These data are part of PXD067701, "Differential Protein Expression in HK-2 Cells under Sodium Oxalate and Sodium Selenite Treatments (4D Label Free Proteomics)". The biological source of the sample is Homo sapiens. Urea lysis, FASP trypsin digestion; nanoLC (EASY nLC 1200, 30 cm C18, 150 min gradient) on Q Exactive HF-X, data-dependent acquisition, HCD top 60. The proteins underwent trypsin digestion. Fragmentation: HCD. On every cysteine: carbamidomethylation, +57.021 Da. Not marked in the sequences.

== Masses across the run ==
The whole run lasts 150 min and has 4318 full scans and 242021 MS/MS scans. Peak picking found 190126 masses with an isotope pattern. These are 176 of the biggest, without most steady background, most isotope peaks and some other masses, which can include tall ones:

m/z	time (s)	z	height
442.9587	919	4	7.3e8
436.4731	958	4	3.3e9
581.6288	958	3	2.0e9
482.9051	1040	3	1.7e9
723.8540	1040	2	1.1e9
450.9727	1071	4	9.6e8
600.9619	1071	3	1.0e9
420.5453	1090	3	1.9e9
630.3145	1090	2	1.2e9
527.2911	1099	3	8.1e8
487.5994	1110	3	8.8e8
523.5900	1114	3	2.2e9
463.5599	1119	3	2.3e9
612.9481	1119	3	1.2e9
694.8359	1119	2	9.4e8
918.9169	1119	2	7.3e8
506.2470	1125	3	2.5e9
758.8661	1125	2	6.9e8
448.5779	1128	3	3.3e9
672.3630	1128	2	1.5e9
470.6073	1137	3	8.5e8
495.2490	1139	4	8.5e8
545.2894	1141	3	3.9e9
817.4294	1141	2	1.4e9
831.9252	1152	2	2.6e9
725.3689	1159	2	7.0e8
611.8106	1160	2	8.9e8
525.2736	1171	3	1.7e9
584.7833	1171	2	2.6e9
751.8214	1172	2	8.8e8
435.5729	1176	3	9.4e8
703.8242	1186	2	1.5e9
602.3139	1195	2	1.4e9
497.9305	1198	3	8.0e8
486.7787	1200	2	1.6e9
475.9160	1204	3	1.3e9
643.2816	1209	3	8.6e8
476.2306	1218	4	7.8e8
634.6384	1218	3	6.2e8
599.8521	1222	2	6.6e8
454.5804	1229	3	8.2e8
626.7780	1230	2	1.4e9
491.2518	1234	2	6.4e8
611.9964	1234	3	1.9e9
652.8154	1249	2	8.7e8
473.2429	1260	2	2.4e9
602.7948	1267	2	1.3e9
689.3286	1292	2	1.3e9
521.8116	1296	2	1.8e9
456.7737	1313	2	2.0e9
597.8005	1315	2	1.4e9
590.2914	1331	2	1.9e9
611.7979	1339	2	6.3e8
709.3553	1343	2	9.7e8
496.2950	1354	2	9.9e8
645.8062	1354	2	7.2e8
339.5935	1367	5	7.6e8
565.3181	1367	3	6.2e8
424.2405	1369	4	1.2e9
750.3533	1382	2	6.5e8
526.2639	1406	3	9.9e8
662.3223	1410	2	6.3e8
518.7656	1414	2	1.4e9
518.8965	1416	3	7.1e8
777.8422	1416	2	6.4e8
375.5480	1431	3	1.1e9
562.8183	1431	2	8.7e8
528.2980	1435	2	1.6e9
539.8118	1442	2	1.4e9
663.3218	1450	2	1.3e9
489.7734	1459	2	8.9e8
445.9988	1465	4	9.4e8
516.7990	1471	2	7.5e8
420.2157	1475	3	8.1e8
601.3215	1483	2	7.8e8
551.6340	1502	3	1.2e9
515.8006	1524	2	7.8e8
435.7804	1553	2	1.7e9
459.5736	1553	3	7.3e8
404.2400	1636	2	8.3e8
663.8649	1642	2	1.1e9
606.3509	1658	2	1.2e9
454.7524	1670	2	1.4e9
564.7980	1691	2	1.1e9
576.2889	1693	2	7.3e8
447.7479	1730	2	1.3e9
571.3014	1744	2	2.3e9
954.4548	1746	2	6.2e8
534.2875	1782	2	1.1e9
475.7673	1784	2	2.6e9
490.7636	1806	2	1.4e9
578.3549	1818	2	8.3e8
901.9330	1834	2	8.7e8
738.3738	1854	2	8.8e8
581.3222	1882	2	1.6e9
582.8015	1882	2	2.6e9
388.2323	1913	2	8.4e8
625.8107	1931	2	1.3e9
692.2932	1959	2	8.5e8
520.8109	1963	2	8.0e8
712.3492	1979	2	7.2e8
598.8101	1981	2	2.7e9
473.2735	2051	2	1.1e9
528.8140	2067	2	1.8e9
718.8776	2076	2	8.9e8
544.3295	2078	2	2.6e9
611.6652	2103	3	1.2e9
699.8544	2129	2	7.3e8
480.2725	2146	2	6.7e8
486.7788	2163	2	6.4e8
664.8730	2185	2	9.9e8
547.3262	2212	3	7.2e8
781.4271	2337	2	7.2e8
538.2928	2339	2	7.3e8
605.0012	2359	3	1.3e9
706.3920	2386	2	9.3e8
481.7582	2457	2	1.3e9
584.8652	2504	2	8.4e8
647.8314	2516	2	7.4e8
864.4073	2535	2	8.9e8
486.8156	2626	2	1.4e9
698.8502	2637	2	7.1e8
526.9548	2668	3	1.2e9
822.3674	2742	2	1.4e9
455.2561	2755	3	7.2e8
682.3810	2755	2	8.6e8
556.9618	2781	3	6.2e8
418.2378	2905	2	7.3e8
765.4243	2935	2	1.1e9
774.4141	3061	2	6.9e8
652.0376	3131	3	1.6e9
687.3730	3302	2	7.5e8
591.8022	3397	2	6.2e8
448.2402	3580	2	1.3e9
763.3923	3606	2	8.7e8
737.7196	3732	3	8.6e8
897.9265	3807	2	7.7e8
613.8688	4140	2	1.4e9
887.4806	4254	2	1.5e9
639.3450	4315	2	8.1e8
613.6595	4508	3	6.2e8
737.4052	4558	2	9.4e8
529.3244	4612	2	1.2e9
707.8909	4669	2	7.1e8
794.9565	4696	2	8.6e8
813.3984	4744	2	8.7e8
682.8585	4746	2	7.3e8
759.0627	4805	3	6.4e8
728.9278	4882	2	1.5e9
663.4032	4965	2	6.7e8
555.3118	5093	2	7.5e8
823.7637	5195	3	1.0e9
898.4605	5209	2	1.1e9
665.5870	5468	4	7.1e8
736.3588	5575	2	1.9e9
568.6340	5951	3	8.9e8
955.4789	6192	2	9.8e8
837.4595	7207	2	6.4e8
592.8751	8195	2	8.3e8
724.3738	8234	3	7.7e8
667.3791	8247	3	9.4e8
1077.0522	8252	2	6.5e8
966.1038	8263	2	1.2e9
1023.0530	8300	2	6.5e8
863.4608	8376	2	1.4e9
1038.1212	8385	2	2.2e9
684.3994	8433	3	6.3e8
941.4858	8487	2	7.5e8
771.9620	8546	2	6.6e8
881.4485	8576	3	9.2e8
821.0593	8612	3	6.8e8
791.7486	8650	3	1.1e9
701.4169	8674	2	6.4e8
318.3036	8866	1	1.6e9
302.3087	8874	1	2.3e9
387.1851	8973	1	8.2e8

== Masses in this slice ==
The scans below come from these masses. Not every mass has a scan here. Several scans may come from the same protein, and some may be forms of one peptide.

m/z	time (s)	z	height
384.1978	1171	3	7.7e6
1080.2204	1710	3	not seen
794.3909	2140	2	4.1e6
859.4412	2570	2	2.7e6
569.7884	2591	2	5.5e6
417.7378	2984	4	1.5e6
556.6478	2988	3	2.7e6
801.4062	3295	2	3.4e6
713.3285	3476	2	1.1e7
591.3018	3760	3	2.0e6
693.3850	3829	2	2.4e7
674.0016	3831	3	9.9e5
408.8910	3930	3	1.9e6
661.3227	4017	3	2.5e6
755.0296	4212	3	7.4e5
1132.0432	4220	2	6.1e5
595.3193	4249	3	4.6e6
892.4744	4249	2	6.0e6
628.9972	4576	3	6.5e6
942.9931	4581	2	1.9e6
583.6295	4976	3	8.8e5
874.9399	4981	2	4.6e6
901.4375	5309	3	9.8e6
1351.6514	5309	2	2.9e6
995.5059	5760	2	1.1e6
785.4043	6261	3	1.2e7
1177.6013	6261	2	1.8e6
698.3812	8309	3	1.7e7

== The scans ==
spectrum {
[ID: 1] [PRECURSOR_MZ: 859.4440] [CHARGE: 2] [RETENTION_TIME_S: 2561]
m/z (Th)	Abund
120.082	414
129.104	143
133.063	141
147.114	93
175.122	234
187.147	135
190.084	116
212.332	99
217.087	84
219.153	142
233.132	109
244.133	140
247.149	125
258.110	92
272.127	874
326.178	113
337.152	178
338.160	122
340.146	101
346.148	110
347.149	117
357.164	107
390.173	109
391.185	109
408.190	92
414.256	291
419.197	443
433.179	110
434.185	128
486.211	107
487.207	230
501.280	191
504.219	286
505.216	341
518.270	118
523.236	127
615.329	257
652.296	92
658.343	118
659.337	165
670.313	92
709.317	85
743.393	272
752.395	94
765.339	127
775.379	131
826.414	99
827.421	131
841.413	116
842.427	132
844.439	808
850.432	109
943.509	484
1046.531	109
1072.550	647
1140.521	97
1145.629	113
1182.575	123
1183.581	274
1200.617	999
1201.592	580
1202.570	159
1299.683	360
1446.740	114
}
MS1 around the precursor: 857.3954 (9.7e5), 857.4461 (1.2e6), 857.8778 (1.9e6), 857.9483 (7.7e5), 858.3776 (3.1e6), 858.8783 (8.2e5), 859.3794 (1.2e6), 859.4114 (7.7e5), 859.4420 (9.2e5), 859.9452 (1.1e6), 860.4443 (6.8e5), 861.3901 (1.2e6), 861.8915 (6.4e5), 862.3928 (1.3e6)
Annotation:
ion	m/z
y1 +R	175.122
b4	419.197
b8	844.439
b10 +ID	1072.550
b12 +RA	1299.683
b8-H2O	826.414
b8-NH3	827.421
a2	233.132
precursor-H2O^2	850.432
First choice: IM[+15.9949]GTSPLQIDRAEDR (confidence 90%)
Source protein: Carbamoyl-phosphate synthase [ammonia], mitochondrial (CPS1, P31327)

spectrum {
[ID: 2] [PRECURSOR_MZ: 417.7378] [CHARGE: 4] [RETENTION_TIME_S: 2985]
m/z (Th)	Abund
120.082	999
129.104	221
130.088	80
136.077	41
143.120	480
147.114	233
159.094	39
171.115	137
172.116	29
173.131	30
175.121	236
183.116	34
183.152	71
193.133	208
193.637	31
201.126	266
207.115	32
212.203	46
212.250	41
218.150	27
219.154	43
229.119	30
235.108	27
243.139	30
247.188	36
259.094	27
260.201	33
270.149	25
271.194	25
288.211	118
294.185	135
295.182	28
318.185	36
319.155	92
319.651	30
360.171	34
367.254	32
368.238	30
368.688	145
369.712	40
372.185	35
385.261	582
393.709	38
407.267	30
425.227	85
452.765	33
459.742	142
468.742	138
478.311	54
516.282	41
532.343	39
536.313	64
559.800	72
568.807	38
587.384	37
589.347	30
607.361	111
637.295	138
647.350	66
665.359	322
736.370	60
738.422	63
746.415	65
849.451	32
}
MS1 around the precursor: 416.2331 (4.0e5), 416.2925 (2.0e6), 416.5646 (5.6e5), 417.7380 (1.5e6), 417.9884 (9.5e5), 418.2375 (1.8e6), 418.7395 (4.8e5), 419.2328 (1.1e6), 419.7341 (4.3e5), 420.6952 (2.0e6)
Annotation:
ion	m/z
y1 +R	175.121
y2 +I	288.211
y3 +P	385.261
y3^2	193.133
b5	637.295
b5^2	319.155
b6 +V	736.370
b6^2	368.688
b7 +L	849.451
b7^2	425.227
b8^2 +S	468.742
b10^2 +LS	568.807
y3-NH3	368.238
b6-NH3^2	360.171
b8-H2O^2	459.742
b9-H2O^2	516.282
b10-H2O^2	559.800
int. LS-CO	173.131
int. LS-H2O	183.116
int. LS	201.126
imm F	120.082
y3^2 iso1	193.637
First choice: KPCNHVLSLSFPIR (confidence 99%)
Source protein: Glutamate dehydrogenase 1, mitochondrial (GLUD1, P00367) (or a close relative)

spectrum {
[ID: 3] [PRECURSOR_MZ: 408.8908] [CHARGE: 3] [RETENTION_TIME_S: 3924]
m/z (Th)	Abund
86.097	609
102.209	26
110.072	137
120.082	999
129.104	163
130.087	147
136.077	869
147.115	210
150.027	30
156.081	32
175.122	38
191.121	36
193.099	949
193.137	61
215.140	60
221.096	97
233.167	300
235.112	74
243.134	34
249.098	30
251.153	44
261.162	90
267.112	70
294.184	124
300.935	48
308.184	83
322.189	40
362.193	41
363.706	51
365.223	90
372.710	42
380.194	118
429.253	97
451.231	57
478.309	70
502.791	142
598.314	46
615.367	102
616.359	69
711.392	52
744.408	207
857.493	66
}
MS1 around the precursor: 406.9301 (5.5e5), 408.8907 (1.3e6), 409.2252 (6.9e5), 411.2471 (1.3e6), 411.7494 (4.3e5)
Annotation:
ion	m/z
y1 +K	147.115
y2 +F	294.184
y3 +A	365.223
y4 +L	478.309
y5 +H	615.367
y5^2	308.184
y6 +E	744.408
y6^2	372.710
y7 +L	857.493
y7^2	429.253
y8^2 +F	502.791
b2 +GY	221.096
y1-H2O	129.104
y1-NH3	130.087
y6-H2O^2	363.706
a2	193.099
int. FL-CO	233.167
int. HL	251.153
int. FL	261.162
int. EH	267.112
int. HLA	322.189
int. LEH	380.194
imm L/I	86.097
imm H	110.072
imm F	120.082
imm Y	136.077
First choice: GYFLEHLAFK (confidence 99%)
Source protein: Cytochrome b-c1 complex subunit 1, mitochondrial (UQCRC1, P31930)

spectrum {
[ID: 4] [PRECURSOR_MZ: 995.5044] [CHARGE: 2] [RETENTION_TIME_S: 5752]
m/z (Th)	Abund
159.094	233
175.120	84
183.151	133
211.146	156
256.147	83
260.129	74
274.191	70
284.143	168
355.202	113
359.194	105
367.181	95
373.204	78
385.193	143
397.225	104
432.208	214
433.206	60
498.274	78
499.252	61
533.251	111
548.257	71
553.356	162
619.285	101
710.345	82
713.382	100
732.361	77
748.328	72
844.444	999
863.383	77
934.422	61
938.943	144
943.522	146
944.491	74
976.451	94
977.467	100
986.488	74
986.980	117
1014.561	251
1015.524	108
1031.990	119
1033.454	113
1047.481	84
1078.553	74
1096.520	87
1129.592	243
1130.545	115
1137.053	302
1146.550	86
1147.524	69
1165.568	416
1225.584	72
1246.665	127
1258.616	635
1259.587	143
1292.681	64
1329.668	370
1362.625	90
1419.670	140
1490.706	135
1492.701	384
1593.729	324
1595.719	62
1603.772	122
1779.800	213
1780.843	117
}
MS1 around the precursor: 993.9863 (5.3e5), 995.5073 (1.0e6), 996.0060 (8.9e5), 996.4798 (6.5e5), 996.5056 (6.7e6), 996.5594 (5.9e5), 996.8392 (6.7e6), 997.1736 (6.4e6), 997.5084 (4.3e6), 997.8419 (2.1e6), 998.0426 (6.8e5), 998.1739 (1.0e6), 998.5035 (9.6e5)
Annotation:
ion	m/z
y1 +R	175.120
y3 +PC	432.208
y4 +T	533.251
y7 +PTL	844.444
y8 +V	943.522
y9 +A	1014.561
y10 +D	1129.592
y11 +E	1258.616
y12 +A	1329.668
y13 +Y	1492.701
y14 +T	1593.729
y16^2 +PW	938.943
b2 +IP	211.146
b3 +W	397.225
b4 +T	498.274
b6 +YA	732.361
b8 +ED	976.451
b9 +A	1047.481
b10 +V	1146.550
y9-NH3^2	499.252
b11-H2O	1225.584
a2	183.151
precursor-H2O^2	986.488
precursor-NH3^2	986.980
int. PW-CO	256.147
int. PW	284.143
int. PWTY	548.257
imm W	159.094
First choice: IPWTYAEDAVPTLTPCR (confidence 99%)
Source protein: Cytochrome b-c1 complex subunit 1, mitochondrial (UQCRC1, P31930)

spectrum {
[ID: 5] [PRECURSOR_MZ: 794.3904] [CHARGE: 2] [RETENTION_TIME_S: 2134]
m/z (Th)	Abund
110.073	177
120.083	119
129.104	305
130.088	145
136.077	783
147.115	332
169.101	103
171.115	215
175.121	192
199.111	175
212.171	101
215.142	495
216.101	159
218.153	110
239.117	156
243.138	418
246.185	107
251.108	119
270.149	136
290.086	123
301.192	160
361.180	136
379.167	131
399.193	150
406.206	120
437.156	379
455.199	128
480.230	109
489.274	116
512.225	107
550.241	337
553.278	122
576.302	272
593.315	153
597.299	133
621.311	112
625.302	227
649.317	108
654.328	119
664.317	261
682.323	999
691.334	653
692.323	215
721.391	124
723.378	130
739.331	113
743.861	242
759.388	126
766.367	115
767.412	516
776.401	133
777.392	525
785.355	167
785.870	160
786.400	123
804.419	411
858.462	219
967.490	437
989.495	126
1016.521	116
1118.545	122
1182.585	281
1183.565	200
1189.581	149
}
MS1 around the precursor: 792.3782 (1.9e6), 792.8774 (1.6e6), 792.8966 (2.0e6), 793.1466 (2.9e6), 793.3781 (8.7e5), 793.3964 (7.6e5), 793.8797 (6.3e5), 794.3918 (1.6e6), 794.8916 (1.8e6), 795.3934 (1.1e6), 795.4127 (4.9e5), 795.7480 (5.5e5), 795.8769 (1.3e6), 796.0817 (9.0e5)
Annotation:
ion	m/z
y1 +K	147.115
y2 +A	218.153
y6	721.391
y7 +H	858.462
y8 +M	989.495
y9 +E	1118.545
y10 +A	1189.581
y13^2 +PAE	743.861
b2 +TP	199.111
b3 +A	270.149
b4 +E	399.193
y1-H2O	129.104
y1-NH3	130.088
a2	171.115
precursor-NH3^2	785.870
imm H	110.073
imm F	120.083
First choice: TPAEAEMHFLENAK (confidence 99%)
Source protein: Band 4.1-like protein 3 (EPB41L3, Q9Y2J2)

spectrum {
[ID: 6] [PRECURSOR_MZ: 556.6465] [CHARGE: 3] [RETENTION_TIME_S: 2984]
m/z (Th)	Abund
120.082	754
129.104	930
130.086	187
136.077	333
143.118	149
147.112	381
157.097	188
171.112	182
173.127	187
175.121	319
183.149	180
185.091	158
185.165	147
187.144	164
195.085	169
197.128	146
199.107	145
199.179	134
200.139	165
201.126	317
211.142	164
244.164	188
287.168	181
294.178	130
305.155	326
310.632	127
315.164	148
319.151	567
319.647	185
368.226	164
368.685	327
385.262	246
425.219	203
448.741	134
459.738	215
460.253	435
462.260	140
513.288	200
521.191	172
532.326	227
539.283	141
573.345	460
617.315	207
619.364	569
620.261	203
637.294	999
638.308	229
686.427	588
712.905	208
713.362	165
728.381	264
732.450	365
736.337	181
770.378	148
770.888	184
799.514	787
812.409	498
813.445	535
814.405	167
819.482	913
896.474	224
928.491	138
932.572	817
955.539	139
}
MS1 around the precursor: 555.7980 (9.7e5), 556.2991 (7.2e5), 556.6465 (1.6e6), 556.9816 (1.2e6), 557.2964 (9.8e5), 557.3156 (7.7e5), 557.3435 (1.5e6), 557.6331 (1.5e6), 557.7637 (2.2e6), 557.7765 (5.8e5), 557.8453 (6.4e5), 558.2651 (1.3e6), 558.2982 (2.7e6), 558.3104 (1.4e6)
The same neutral mass as scan 2, at another charge and at about the same time. Recurring here: that scan's b5, b5^2, b6^2, y1 and y3.
Annotation:
ion	m/z
y1 +R	175.121
y3 +PI	385.262
y4 +F	532.326
y5 +S	619.364
y6 +L	732.450
y7 +S	819.482
y8 +L	932.572
b5	637.294
b5^2	319.151
b6^2 +V	368.685
b5-NH3	620.261
b8-H2O^2	459.738
imm F	120.082
First choice: KPCNHVLSLSFPIR (confidence 99%)
Source protein: Glutamate dehydrogenase 1, mitochondrial (GLUD1, P00367) (or a close relative)

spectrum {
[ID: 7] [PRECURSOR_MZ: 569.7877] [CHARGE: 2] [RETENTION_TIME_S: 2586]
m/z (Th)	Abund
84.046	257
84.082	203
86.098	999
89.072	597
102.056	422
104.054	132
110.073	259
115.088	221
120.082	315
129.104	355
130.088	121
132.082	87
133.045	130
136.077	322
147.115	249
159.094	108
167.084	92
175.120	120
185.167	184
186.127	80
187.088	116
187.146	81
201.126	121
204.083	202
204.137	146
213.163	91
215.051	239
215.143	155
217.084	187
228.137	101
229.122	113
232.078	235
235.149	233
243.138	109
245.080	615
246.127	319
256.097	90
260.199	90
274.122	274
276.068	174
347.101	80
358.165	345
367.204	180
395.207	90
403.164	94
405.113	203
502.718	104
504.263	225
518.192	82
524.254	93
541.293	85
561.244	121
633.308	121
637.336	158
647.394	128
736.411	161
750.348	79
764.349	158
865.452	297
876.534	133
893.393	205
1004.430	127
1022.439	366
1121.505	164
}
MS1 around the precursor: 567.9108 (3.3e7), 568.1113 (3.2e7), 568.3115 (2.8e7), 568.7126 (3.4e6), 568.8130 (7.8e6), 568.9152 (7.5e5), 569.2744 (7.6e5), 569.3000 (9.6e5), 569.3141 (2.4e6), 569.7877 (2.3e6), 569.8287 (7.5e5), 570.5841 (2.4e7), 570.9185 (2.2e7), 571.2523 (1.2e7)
Annotation:
ion	m/z
y1 +R	175.120
y3 +GY	395.207
y4 +E	524.254
y5 +I	637.336
y6 +V	736.411
y7 +E	865.452
b2 +SW	274.122
b3 +E	403.164
a2	246.127
imm E-H2O	84.046
imm L/I	86.098
imm E	102.056
imm Y	136.077
imm W	159.094
First choice: SWEVIEGYR (confidence 90%)
Source protein: Glutamate dehydrogenase 1, mitochondrial (GLUD1, P00367) (or a close relative)

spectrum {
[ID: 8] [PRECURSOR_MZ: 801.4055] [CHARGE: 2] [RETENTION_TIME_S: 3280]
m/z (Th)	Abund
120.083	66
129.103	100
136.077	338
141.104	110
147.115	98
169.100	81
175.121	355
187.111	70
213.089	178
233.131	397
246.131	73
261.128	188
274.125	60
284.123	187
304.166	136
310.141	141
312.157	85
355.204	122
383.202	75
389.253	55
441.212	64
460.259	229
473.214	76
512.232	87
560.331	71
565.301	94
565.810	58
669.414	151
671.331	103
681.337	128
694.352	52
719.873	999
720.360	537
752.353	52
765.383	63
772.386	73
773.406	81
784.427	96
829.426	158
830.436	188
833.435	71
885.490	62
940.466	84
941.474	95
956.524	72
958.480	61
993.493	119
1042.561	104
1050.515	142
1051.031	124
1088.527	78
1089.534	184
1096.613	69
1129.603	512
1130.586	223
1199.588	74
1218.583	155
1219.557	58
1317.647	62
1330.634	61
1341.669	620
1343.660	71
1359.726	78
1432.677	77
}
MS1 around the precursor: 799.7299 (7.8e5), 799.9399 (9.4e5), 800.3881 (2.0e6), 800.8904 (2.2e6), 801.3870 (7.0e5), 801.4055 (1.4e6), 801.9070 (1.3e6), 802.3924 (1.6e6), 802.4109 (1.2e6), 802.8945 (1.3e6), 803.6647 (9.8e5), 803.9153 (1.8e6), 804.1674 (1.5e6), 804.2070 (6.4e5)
Annotation:
ion	m/z
y1 +R	175.121
y3 +IT	389.253
y6 +SED	720.360
y7 +L	833.435
y10 +PAQ	1129.603
y10^2	565.301
y12 +PD	1341.669
y12^2	671.331
y13^2 +P	719.873
b2 +YP	261.128
b4 +PD	473.214
a2	233.131
int. PA-CO	141.104
int. PA	169.100
int. PD	213.089
int. PPD	310.141
imm Y	136.077
First choice: YPPDPAQLSEDITR (confidence 99%)
Source protein: Band 4.1-like protein 3 (EPB41L3, Q9Y2J2)

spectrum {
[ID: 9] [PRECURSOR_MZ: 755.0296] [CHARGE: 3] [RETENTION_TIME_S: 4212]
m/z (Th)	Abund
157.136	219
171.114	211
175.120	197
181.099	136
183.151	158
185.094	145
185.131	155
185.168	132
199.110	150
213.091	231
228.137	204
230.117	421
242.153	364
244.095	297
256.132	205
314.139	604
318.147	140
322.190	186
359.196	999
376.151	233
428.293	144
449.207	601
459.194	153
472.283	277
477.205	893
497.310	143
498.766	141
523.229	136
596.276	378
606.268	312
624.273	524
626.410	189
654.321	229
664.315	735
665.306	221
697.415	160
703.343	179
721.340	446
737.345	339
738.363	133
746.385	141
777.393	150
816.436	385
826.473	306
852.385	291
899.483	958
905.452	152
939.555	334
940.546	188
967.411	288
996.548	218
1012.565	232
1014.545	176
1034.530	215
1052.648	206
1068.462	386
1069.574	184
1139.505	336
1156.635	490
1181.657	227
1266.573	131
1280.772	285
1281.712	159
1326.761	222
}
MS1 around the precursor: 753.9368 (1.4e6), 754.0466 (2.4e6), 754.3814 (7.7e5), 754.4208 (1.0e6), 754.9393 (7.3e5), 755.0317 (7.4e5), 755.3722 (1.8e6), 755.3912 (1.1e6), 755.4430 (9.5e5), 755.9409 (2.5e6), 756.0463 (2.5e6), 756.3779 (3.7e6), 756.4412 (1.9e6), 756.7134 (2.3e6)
Annotation:
ion	m/z
y1 +R	175.120
y5	664.315
y6 +L	777.393
y7 +Q	905.452
b2 +DQ	244.095
First choice: DQCPAVAGYGPIEQLPDYNR (confidence 80%)
Source protein: Cytochrome b-c1 complex subunit 1, mitochondrial (UQCRC1, P31930), if the peptide is right

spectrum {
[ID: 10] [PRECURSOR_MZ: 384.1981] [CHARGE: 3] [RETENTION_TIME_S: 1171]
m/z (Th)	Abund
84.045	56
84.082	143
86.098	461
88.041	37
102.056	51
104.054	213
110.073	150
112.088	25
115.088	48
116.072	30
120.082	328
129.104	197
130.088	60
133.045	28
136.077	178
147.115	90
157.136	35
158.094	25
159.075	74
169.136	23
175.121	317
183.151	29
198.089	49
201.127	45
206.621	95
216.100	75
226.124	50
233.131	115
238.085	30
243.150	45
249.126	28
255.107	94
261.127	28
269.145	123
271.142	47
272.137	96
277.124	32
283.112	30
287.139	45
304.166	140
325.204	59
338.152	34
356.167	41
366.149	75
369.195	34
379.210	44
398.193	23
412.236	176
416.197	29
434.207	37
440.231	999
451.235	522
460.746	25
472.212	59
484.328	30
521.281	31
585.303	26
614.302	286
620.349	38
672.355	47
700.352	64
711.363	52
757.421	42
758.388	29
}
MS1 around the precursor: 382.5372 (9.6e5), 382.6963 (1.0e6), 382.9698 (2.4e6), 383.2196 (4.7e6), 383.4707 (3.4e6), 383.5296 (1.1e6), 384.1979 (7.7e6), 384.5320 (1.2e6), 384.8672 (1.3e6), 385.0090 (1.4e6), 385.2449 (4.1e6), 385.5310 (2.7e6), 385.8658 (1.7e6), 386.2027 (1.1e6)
Annotation:
ion	m/z
y1 +R	175.121
y2 +E	304.166
y3 +F	451.235
y3^2	226.124
y4 +Y	614.302
b2 +DR	272.137
b3 +P	369.195
b4 +A	440.231
b5^2 +P	269.145
b6 +Y	700.352
y1-NH3	158.094
y2-NH3	287.139
y3-NH3	434.207
a1	88.041
a4	412.236
a6	672.355
int. PY-CO	233.131
int. FE-CO	249.126
int. PY	261.127
int. FE	277.124
int. RPA	325.204
imm E-H2O	84.045
imm E	102.056
imm R-NH3	112.088
imm F	120.082
imm Y	136.077
First choice: DRPAPYFER (confidence 99%)
Source protein: Band 4.1-like protein 3 (EPB41L3, Q9Y2J2)

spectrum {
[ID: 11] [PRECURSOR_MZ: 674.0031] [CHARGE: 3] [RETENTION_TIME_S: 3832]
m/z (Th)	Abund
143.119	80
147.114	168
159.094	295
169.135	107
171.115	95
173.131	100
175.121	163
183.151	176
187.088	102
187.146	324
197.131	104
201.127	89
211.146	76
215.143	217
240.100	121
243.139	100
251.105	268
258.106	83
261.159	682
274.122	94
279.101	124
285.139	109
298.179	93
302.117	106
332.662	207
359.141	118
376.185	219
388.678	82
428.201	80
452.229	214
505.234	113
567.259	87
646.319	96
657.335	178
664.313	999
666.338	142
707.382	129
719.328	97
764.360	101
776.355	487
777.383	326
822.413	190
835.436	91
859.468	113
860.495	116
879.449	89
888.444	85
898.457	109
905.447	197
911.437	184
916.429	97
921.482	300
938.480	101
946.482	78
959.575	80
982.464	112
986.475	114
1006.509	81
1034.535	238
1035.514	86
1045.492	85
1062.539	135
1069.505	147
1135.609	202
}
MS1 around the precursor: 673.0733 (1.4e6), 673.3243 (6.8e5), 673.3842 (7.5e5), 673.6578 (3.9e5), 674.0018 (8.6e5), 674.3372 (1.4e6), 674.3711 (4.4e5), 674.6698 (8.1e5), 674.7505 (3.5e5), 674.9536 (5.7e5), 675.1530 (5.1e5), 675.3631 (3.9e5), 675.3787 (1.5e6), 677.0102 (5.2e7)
Annotation:
ion	m/z
y1 +R	175.121
y3 +YN	452.229
y4 +D	567.259
y5 +P	664.313
y5^2	332.662
y6 +L	777.383
y7 +Q	905.447
b4	428.201
b7 +AGY	719.328
b8 +G	776.355
b10 +PI	986.475
y7-NH3	888.444
y17-H2O^2	921.482
First choice: CPAVAGYGPIEQLPDYNR (confidence 99%)
Source protein: Cytochrome b-c1 complex subunit 1, mitochondrial (UQCRC1, P31930)

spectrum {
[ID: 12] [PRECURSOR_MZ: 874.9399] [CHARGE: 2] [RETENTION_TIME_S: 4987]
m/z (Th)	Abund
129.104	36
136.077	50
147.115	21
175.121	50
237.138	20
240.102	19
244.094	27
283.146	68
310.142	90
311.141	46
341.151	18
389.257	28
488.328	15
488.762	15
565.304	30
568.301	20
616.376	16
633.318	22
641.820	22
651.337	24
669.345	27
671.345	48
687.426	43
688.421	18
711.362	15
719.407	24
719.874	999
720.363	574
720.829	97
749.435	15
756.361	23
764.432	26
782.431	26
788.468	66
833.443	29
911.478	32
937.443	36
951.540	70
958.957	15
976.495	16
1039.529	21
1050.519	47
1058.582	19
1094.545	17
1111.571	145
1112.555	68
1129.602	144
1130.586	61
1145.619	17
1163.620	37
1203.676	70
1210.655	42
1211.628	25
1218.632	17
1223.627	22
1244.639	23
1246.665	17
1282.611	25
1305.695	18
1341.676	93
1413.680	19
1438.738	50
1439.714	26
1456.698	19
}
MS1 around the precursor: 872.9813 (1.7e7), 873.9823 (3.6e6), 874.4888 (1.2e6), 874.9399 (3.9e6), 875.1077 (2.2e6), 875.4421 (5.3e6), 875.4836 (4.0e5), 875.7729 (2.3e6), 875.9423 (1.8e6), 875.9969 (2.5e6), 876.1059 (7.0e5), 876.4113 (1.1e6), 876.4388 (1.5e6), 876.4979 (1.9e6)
Relative to scan 8, this peptide measures about 147.07 Da heavier. Recurring here: scan 8's y3, y6, y7, y10, y10^2, y12, y12^2 and y13^2.
Annotation:
ion	m/z
y1 +R	175.121
y3 +IT	389.257
y6 +SED	720.363
y7 +L	833.443
y10 +PAQ	1129.602
y10^2	565.304
y11 +D	1244.639
y12 +P	1341.676
y12^2	671.345
y13 +P	1438.738
y13^2	719.874
b2 +FY	311.141
y13-NH3^2	711.362
b13-NH3	1456.698
a2	283.146
int. PPD	310.142
imm Y	136.077
First choice: FYPPDPAQLSEDITR (confidence 99%)
Source protein: Band 4.1-like protein 3 (EPB41L3, Q9Y2J2)
Probable co-eluting peptide: VHTVMTLEQQDMVCYTAQTLVR (3+), giving b2 237.138, y4 488.328, b5 568.301, b6 669.345, y6 687.426, b7 782.431, y7 788.468, b8 911.478, y8 951.540, y9 1111.571

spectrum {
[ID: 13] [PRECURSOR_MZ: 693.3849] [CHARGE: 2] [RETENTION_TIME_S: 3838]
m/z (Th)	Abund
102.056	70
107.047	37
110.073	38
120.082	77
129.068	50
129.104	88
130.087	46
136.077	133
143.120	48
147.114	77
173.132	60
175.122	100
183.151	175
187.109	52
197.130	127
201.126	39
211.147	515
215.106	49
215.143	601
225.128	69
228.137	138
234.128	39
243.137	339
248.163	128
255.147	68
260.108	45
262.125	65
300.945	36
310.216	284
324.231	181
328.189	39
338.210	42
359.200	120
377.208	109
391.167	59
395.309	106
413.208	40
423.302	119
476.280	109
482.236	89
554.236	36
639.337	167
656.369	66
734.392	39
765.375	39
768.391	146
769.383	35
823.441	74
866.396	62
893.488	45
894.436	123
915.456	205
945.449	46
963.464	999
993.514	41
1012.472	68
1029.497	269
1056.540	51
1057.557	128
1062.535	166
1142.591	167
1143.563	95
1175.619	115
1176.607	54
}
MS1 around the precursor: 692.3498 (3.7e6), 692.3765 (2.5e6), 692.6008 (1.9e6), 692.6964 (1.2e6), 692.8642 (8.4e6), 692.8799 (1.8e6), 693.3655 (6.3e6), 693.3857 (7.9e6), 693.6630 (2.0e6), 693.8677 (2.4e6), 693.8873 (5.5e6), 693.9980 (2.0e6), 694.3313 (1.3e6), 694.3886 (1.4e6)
Annotation:
ion	m/z
y1 +R	175.122
y8	963.464
y8^2	482.236
y9 +V	1062.535
y10 +I	1175.619
b2 +IP	211.147
b3 +I	324.231
b4 +V	423.302
y8-H2O	945.449
a2	183.151
a4	395.309
int. PIV	310.216
int. FQD	391.167
imm E	102.056
imm F	120.082
First choice: IPIVPTAEFQDR (confidence 85%)
Source protein: Glutamate dehydrogenase 1, mitochondrial (GLUD1, P00367)

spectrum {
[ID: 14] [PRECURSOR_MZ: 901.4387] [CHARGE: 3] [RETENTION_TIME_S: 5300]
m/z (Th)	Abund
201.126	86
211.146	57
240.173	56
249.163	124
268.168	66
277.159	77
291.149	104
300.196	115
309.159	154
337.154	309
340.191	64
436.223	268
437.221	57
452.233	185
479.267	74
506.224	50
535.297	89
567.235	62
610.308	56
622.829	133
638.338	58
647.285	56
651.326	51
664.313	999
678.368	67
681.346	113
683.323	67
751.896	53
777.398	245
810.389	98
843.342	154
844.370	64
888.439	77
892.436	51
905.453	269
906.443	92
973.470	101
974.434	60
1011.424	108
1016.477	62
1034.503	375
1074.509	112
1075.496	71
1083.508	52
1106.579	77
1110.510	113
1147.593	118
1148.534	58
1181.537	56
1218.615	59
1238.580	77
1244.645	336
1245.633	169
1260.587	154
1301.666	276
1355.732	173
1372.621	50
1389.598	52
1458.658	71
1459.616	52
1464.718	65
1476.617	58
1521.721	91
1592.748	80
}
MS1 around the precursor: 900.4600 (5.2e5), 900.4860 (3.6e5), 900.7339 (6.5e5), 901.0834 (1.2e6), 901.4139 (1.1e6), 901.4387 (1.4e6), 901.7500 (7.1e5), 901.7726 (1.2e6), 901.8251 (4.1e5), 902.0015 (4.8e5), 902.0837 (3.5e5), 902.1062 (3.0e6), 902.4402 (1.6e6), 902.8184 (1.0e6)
Compared with scan 11, this peptide measures about 682.31 Da heavier. Shared peaks include scan 11's y3, y5, y6 and y7. Moved by the same mass: scan 11's b4 to 1110.510 (b9 here), b8 to 1458.658 (b13 here).
Annotation:
ion	m/z
y3 +YNR	452.233
y5 +PD	664.313
y6 +L	777.398
y7 +Q	905.453
y8 +E	1034.503
y9 +I	1147.593
y10 +P	1244.645
y10^2	622.829
y11 +G	1301.666
y11^2	651.326
y12 +Y	1464.718
y13 +G	1521.721
y14 +A	1592.748
y19^2	1074.509
b2 +YI	277.159
b5 +YDQ	683.323
b6 +C	843.342
b8 +PA	1011.424
b9 +V	1110.510
b10 +A	1181.537
b11 +G	1238.580
b13 +YG	1458.658
y5-NH3	647.285
y7-NH3	888.439
y8-H2O	1016.477
a2	249.163
int. PI	211.146
int. PAV	268.168
int. PIE	340.191
First choice: YIYDQCPAVAGYGPIEQLPDYNR (confidence 99%)
Source protein: Cytochrome b-c1 complex subunit 1, mitochondrial (UQCRC1, P31930)

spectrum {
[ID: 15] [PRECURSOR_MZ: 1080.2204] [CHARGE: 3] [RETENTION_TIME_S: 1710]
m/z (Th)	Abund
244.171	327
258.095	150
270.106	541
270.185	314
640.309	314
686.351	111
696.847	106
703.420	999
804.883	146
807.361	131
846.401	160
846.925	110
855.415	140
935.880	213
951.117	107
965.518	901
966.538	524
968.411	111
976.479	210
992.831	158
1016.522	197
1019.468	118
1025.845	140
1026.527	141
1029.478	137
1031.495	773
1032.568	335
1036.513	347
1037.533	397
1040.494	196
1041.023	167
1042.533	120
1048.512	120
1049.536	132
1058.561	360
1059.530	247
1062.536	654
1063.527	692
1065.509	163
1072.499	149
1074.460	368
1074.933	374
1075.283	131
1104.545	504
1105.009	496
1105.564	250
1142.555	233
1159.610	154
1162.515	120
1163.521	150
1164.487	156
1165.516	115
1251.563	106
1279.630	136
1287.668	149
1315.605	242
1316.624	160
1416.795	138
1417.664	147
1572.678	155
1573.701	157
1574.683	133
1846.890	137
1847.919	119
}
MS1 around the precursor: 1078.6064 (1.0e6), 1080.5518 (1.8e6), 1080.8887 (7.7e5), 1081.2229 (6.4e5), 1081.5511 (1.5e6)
Annotation:
ion	m/z
y9	1031.495
y10 +K	1159.610
y11 +Q	1287.668
y16	1846.890
y19^2 +IHI	1105.564
b9	1029.478
b10 +I	1142.555
b11^2 +H	640.309
b12^2 +I	696.847
b14^2 +SE	804.883
b15^2 +T	855.415
b17^2 +LE	976.479
b18^2 +Q	1040.494
b19^2 +K	1104.545
b15-H2O^2	846.401
First choice: ERQEEQSAAIHISETLEQKPHFESSTVK (confidence 90%)
Source protein: Band 4.1-like protein 3 (EPB41L3, Q9Y2J2)

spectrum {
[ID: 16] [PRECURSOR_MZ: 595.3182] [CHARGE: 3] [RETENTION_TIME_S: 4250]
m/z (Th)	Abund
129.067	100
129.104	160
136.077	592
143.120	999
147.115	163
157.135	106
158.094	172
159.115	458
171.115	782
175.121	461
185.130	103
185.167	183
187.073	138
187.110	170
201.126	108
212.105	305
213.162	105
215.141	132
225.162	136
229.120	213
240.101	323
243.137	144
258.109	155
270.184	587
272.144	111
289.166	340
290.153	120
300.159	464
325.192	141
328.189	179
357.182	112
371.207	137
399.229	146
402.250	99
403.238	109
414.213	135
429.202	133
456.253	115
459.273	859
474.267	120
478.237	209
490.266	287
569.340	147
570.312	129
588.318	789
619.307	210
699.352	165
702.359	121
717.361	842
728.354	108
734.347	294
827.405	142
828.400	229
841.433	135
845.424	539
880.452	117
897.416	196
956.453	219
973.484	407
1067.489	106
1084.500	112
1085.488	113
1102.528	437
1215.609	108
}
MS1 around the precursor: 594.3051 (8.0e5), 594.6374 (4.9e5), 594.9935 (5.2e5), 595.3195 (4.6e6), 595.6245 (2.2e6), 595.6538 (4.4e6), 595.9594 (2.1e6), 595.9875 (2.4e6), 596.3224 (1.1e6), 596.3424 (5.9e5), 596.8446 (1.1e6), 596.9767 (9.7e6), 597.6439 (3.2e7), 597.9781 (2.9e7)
Annotation:
ion	m/z
y1 +R	175.121
y2 +N	289.166
y3 +I	402.250
y4 +G	459.273
y5 +E	588.318
y6 +E	717.361
y7 +Q	845.424
y8 +Q	973.484
y9 +E	1102.528
y10 +L	1215.609
b2 +GI	171.115
b3 +V	270.184
b6 +LDA	569.340
y1-NH3	158.094
y5-H2O	570.312
y6-H2O	699.352
y7-H2O	827.405
y7-NH3	828.400
y7-H2O^2	414.213
y8-NH3	956.453
y8-H2O^2	478.237
y9-NH3	1085.488
a2	143.120
int. AL-CO	157.135
int. AL	185.130
int. IV-CO	185.167
int. DA	187.073
int. LD-CO	201.126
int. IV	213.162
int. LE-CO	215.141
int. LD	229.120
int. EQ-H2O	240.101
int. LE	243.137
int. EQ	258.109
int. LDA	300.159
int. VLD	328.189
int. VLDA	399.229
int. DALE	429.202
First choice: GIVLDALEQQEEGINR (confidence 99%)
Source protein: PRA1 family protein 3 (ARL6IP5, O75915)

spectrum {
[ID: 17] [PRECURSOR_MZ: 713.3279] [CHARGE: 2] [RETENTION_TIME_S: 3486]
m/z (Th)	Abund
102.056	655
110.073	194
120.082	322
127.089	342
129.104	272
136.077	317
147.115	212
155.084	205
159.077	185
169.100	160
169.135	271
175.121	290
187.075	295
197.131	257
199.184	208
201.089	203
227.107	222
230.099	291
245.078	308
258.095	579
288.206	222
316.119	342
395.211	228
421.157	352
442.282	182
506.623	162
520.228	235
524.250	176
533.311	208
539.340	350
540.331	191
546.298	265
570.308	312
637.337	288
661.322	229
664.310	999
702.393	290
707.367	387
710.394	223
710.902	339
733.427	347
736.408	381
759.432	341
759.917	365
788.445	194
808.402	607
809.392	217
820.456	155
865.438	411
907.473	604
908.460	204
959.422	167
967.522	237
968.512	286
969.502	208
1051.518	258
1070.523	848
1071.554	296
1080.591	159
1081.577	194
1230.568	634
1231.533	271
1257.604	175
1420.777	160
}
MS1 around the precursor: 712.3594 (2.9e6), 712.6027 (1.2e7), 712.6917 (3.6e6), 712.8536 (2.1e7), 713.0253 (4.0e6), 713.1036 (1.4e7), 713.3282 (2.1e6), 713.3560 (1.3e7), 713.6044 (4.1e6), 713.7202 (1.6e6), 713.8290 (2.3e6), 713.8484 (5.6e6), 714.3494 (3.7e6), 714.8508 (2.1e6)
Relative to scan 7, the neutral mass is about 287.08 Da heavier. The peaks in common include that scan's y1, y3, y4, y5, y6 and y7.
Annotation:
ion	m/z
y1 +R	175.121
y3 +GY	395.211
y4 +E	524.250
y5 +I	637.337
y6 +V	736.408
y7 +E	865.438
y8 +W	1051.518
imm E	102.056
imm Y	136.077
First choice: DDGSWEVIEGYR (confidence 90%)
Source protein: Glutamate dehydrogenase 1, mitochondrial (GLUD1, P00367) (or a close relative)
Probable co-eluting peptide: IGEEQSAEDAEDGPPELLFIHGGHTAK (4+), giving y1 147.115, y6 570.308, y7 707.367, y8 820.456, y9 967.522

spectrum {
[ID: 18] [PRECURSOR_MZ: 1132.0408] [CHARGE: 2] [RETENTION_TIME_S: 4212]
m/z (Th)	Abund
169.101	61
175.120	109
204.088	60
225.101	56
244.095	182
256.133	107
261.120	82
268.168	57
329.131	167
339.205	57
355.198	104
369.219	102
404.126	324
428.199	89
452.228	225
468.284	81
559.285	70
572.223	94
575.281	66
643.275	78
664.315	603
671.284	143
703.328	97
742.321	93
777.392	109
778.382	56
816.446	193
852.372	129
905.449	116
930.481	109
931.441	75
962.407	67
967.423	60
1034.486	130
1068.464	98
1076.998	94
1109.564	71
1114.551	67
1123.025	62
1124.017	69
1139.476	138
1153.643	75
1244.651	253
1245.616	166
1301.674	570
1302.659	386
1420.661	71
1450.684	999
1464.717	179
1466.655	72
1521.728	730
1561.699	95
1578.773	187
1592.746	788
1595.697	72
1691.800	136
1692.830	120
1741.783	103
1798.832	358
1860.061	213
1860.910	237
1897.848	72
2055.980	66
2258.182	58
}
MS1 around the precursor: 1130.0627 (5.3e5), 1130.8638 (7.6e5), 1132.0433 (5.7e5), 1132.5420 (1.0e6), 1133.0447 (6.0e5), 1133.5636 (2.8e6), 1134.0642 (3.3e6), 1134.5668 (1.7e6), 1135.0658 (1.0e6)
Against scan 11, this peptide measures about 243.08 Da heavier. Shared peaks include scan 11's y1, y3, y5, y6 and y7. Moved by the same mass: that scan's b4 to 671.284 (b6 here), b7 to 962.407 (b9 here).
Annotation:
ion	m/z
y1 +R	175.120
y3 +YN	452.228
y5 +PD	664.315
y6 +L	777.392
y7 +Q	905.449
y8 +E	1034.486
y10 +PI	1244.651
y11 +G	1301.674
y12 +Y	1464.717
y13 +G	1521.728
y14 +A	1592.746
y17^2 +PAV	930.481
b2 +DQ	244.095
b3 +C	404.126
b5 +PA	572.223
b6 +V	671.284
b7 +A	742.321
b9 +GY	962.407
precursor-H2O^2	1123.025
int. PAV	268.168
int. CPA	329.131
int. QLP	339.205
int. CPAV	428.199
First choice: DQCPAVAGYGPIEQLPDYNR (confidence 99%)
Source protein: Cytochrome b-c1 complex subunit 1, mitochondrial (UQCRC1, P31930)

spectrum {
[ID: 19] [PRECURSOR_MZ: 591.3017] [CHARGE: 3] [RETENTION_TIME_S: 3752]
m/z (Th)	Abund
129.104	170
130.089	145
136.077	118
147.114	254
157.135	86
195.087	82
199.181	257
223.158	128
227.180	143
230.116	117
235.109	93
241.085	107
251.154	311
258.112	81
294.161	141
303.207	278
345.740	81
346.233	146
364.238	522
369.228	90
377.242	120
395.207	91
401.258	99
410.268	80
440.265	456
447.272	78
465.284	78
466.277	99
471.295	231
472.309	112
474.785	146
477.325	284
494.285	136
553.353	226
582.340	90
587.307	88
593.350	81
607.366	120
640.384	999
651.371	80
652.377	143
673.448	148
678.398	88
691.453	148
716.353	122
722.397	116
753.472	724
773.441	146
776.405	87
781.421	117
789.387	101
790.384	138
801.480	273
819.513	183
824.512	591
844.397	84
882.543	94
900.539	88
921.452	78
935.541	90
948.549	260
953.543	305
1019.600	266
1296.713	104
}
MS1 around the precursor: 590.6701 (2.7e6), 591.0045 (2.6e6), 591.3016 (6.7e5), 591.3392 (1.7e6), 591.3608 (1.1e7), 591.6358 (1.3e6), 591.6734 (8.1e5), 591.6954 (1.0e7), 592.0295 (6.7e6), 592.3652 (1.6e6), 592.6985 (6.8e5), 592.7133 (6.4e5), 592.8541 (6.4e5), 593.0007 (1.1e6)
Annotation:
ion	m/z
y1 +K	147.114
y6	652.377
y7 +E	781.421
b7	844.397
b3-NH3	294.161
First choice: RPGEFEQFESTIGFK (confidence 60%)
Source protein: Band 4.1-like protein 3 (EPB41L3, Q9Y2J2), if the peptide is right

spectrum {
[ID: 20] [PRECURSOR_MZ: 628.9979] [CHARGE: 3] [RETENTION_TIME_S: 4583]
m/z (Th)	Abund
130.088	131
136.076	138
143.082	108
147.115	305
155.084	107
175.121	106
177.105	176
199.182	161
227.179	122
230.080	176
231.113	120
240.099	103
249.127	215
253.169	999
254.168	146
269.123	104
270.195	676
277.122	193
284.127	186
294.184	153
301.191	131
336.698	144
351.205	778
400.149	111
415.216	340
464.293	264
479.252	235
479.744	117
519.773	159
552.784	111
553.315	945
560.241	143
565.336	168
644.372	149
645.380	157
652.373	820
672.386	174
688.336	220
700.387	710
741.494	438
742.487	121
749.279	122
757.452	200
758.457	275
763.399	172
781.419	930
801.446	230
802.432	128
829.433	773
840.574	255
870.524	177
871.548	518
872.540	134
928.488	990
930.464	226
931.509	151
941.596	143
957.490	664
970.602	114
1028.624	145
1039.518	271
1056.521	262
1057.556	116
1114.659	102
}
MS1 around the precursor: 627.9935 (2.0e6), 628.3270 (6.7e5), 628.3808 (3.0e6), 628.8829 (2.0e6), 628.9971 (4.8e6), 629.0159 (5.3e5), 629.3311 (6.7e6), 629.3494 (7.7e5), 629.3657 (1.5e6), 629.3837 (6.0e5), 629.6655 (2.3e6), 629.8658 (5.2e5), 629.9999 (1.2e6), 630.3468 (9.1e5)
Annotation:
ion	m/z
y1 +K	147.115
y2 +F	294.184
y3 +G	351.205
y4 +I	464.293
y5 +T	565.336
y6 +S	652.373
y7 +E	781.419
y8 +F	928.488
b2 +IR	270.195
b5 +PGE	553.315
b6 +F	700.387
b7 +E	829.433
b7^2	415.216
b8 +Q	957.490
b8^2	479.252
b9^2 +F	552.784
y1-NH3	130.088
y7-H2O	763.399
y9-NH3	1039.518
y9-H2O^2	519.773
b2-NH3	253.169
b3-H2O^2	175.121
a6	672.386
int. PG	155.084
int. EF-CO	249.127
int. EF	277.122
int. PGE	284.127
int. PGEFE	560.241
First choice: IRPGEFEQFESTIGFK (confidence 99%)
Source protein: Band 4.1-like protein 3 (EPB41L3, Q9Y2J2)

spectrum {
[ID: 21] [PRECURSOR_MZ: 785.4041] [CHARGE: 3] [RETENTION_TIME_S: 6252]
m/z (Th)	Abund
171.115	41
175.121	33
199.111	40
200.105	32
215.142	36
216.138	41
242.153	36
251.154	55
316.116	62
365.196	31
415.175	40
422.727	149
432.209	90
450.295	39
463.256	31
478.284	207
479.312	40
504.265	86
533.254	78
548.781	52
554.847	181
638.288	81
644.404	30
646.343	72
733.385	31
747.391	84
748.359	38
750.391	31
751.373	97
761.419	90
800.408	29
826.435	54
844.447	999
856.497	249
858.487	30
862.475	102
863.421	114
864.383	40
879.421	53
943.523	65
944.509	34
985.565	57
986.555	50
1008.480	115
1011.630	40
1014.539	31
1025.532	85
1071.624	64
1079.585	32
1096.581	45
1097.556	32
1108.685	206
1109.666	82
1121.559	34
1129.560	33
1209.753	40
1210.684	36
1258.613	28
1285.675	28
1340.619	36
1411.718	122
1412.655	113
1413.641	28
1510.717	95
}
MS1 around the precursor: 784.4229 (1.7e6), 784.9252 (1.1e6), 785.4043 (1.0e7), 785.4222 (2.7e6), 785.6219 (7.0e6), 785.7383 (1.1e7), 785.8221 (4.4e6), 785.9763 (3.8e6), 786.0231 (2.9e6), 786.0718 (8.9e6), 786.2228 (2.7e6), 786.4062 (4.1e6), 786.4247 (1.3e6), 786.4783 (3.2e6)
Against scan 4, the neutral mass is about 364.20 Da heavier. The peaks in common include scan 4's y1, y3, y4, y7, y8, y9 and y11. Moved by the same mass: scan 4's b3 to 761.419 (b7 here), b4 to 862.475 (b8 here), b6 to 1096.581 (b10 here), b8 to 1340.619 (b12 here), b10 to 1510.717 (b14 here).
Annotation:
ion	m/z
y1 +R	175.121
y3 +PC	432.209
y4 +T	533.254
y5 +L	646.343
y6 +T	747.391
y7 +P	844.447
y7^2	422.727
y8 +V	943.523
y9 +A	1014.539
y10 +D	1129.560
y11 +E	1258.613
b2 +HL	251.154
b4 +GG	365.196
b5 +I	478.284
b7 +PW	761.419
b8 +T	862.475
b9 +Y	1025.532
b10 +A	1096.581
b10^2	548.781
b12 +ED	1340.619
b14 +AV	1510.717
y3-NH3	415.175
y7-H2O	826.435
y8-H2O^2	463.256
b9-H2O^2	504.265
int. LG	171.115
int. PT	199.111
int. TL	215.142
int. AED	316.116
First choice: HLGGIPWTYAEDAVPTLTPCR (confidence 99%)
Source protein: Cytochrome b-c1 complex subunit 1, mitochondrial (UQCRC1, P31930)
Probable co-eluting peptide: LHEEEIQELQAQIQEQHVQIDVDVSKPDLTAALR (5+), giving b5 638.288, b6 751.373, y8 856.497, b8 1008.480, y10 1071.624, b9 1121.559

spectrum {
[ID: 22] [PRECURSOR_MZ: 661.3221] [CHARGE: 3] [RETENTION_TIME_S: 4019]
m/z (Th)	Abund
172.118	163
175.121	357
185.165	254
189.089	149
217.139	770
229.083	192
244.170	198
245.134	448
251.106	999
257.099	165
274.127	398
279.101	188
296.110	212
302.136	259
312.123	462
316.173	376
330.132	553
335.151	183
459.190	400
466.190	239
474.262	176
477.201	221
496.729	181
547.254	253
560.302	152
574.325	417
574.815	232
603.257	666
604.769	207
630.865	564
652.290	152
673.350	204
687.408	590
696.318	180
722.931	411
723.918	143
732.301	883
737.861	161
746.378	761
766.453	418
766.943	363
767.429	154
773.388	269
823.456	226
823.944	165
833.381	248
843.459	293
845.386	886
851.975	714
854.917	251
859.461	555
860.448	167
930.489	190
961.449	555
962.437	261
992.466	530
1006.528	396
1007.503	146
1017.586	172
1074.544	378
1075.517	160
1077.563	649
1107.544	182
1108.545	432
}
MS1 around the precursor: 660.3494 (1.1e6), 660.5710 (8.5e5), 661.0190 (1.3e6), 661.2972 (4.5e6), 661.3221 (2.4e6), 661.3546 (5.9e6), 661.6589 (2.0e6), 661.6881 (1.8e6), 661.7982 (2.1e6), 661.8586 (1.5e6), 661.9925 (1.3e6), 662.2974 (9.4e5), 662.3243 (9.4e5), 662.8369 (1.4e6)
Annotation:
ion	m/z
y1 +R	175.121
y5	696.318
y6 +H	833.381
y8 +GA	961.449
y9 +L	1074.544
y12^2 +TGL	673.350
y13^2 +E	737.861
y14^2 +A	773.388
y15^2 +Y	854.917
b2 +IC	274.127
First choice: ICYAETGLLGAHFVCDR (confidence 90%)
Source protein: Cytochrome b-c1 complex subunit 1, mitochondrial (UQCRC1, P31930)

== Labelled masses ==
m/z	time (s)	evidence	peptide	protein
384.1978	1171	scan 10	DRPAPYFER	EPB41L3
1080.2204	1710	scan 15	ERQEEQSAAIHISETLEQKPHFESSTVK	EPB41L3
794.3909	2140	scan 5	TPAEAEMHFLENAK	EPB41L3
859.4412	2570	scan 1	IM[+15.9949]GTSPLQIDRAEDR	CPS1
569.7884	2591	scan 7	SWEVIEGYR	GLUD1 (or a close relative)
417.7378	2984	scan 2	KPCNHVLSLSFPIR	GLUD1 (or a close relative)
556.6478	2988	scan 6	KPCNHVLSLSFPIR	GLUD1 (or a close relative)
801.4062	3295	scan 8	YPPDPAQLSEDITR	EPB41L3
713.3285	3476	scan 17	DDGSWEVIEGYR	GLUD1 (or a close relative)
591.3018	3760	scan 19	RPGEFEQFESTIGFK (uncertain)	EPB41L3, if the peptide is right
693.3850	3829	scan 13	IPIVPTAEFQDR	GLUD1
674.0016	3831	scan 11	CPAVAGYGPIEQLPDYNR	UQCRC1
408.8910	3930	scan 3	GYFLEHLAFK	UQCRC1
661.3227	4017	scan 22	ICYAETGLLGAHFVCDR	UQCRC1
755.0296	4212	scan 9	DQCPAVAGYGPIEQLPDYNR (uncertain)	UQCRC1, if the peptide is right
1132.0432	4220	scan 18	DQCPAVAGYGPIEQLPDYNR	UQCRC1
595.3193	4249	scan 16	GIVLDALEQQEEGINR	ARL6IP5
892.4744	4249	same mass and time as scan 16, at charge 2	GIVLDALEQQEEGINR	ARL6IP5
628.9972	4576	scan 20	IRPGEFEQFESTIGFK	EPB41L3
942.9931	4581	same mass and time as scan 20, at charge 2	IRPGEFEQFESTIGFK	EPB41L3
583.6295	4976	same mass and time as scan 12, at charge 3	FYPPDPAQLSEDITR	EPB41L3
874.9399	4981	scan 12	FYPPDPAQLSEDITR	EPB41L3
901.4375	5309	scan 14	YIYDQCPAVAGYGPIEQLPDYNR	UQCRC1
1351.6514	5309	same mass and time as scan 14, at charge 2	YIYDQCPAVAGYGPIEQLPDYNR	UQCRC1
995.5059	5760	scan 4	IPWTYAEDAVPTLTPCR	UQCRC1
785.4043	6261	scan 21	HLGGIPWTYAEDAVPTLTPCR	UQCRC1
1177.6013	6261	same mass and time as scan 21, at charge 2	HLGGIPWTYAEDAVPTLTPCR	UQCRC1
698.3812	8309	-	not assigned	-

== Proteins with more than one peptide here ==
- Scans 2, 6, 7, 13 and 17: 4 peptides of Glutamate dehydrogenase 1, mitochondrial (GLUD1, P00367). These scans cover residues 110-123, 125-136 and 485-496 of its 558 residues. 3 of the peptides could also come from a close relative.
- Scans 3, 4, 11, 14, 18, 21 and 22: 7 peptides of Cytochrome b-c1 complex subunit 1, mitochondrial (UQCRC1, P31930). These scans cover residues 90-99, 249-269, 346-362 and 448-470 of its 480 residues. Scan 9 may belong here too.
- Scans 5, 8, 10, 12, 15 and 20: 6 peptides of Band 4.1-like protein 3 (EPB41L3, Q9Y2J2). These scans cover residues 188-202, 278-291, 351-366, 424-432 and 925-952 of its 1087 residues. Scan 19 may belong here too.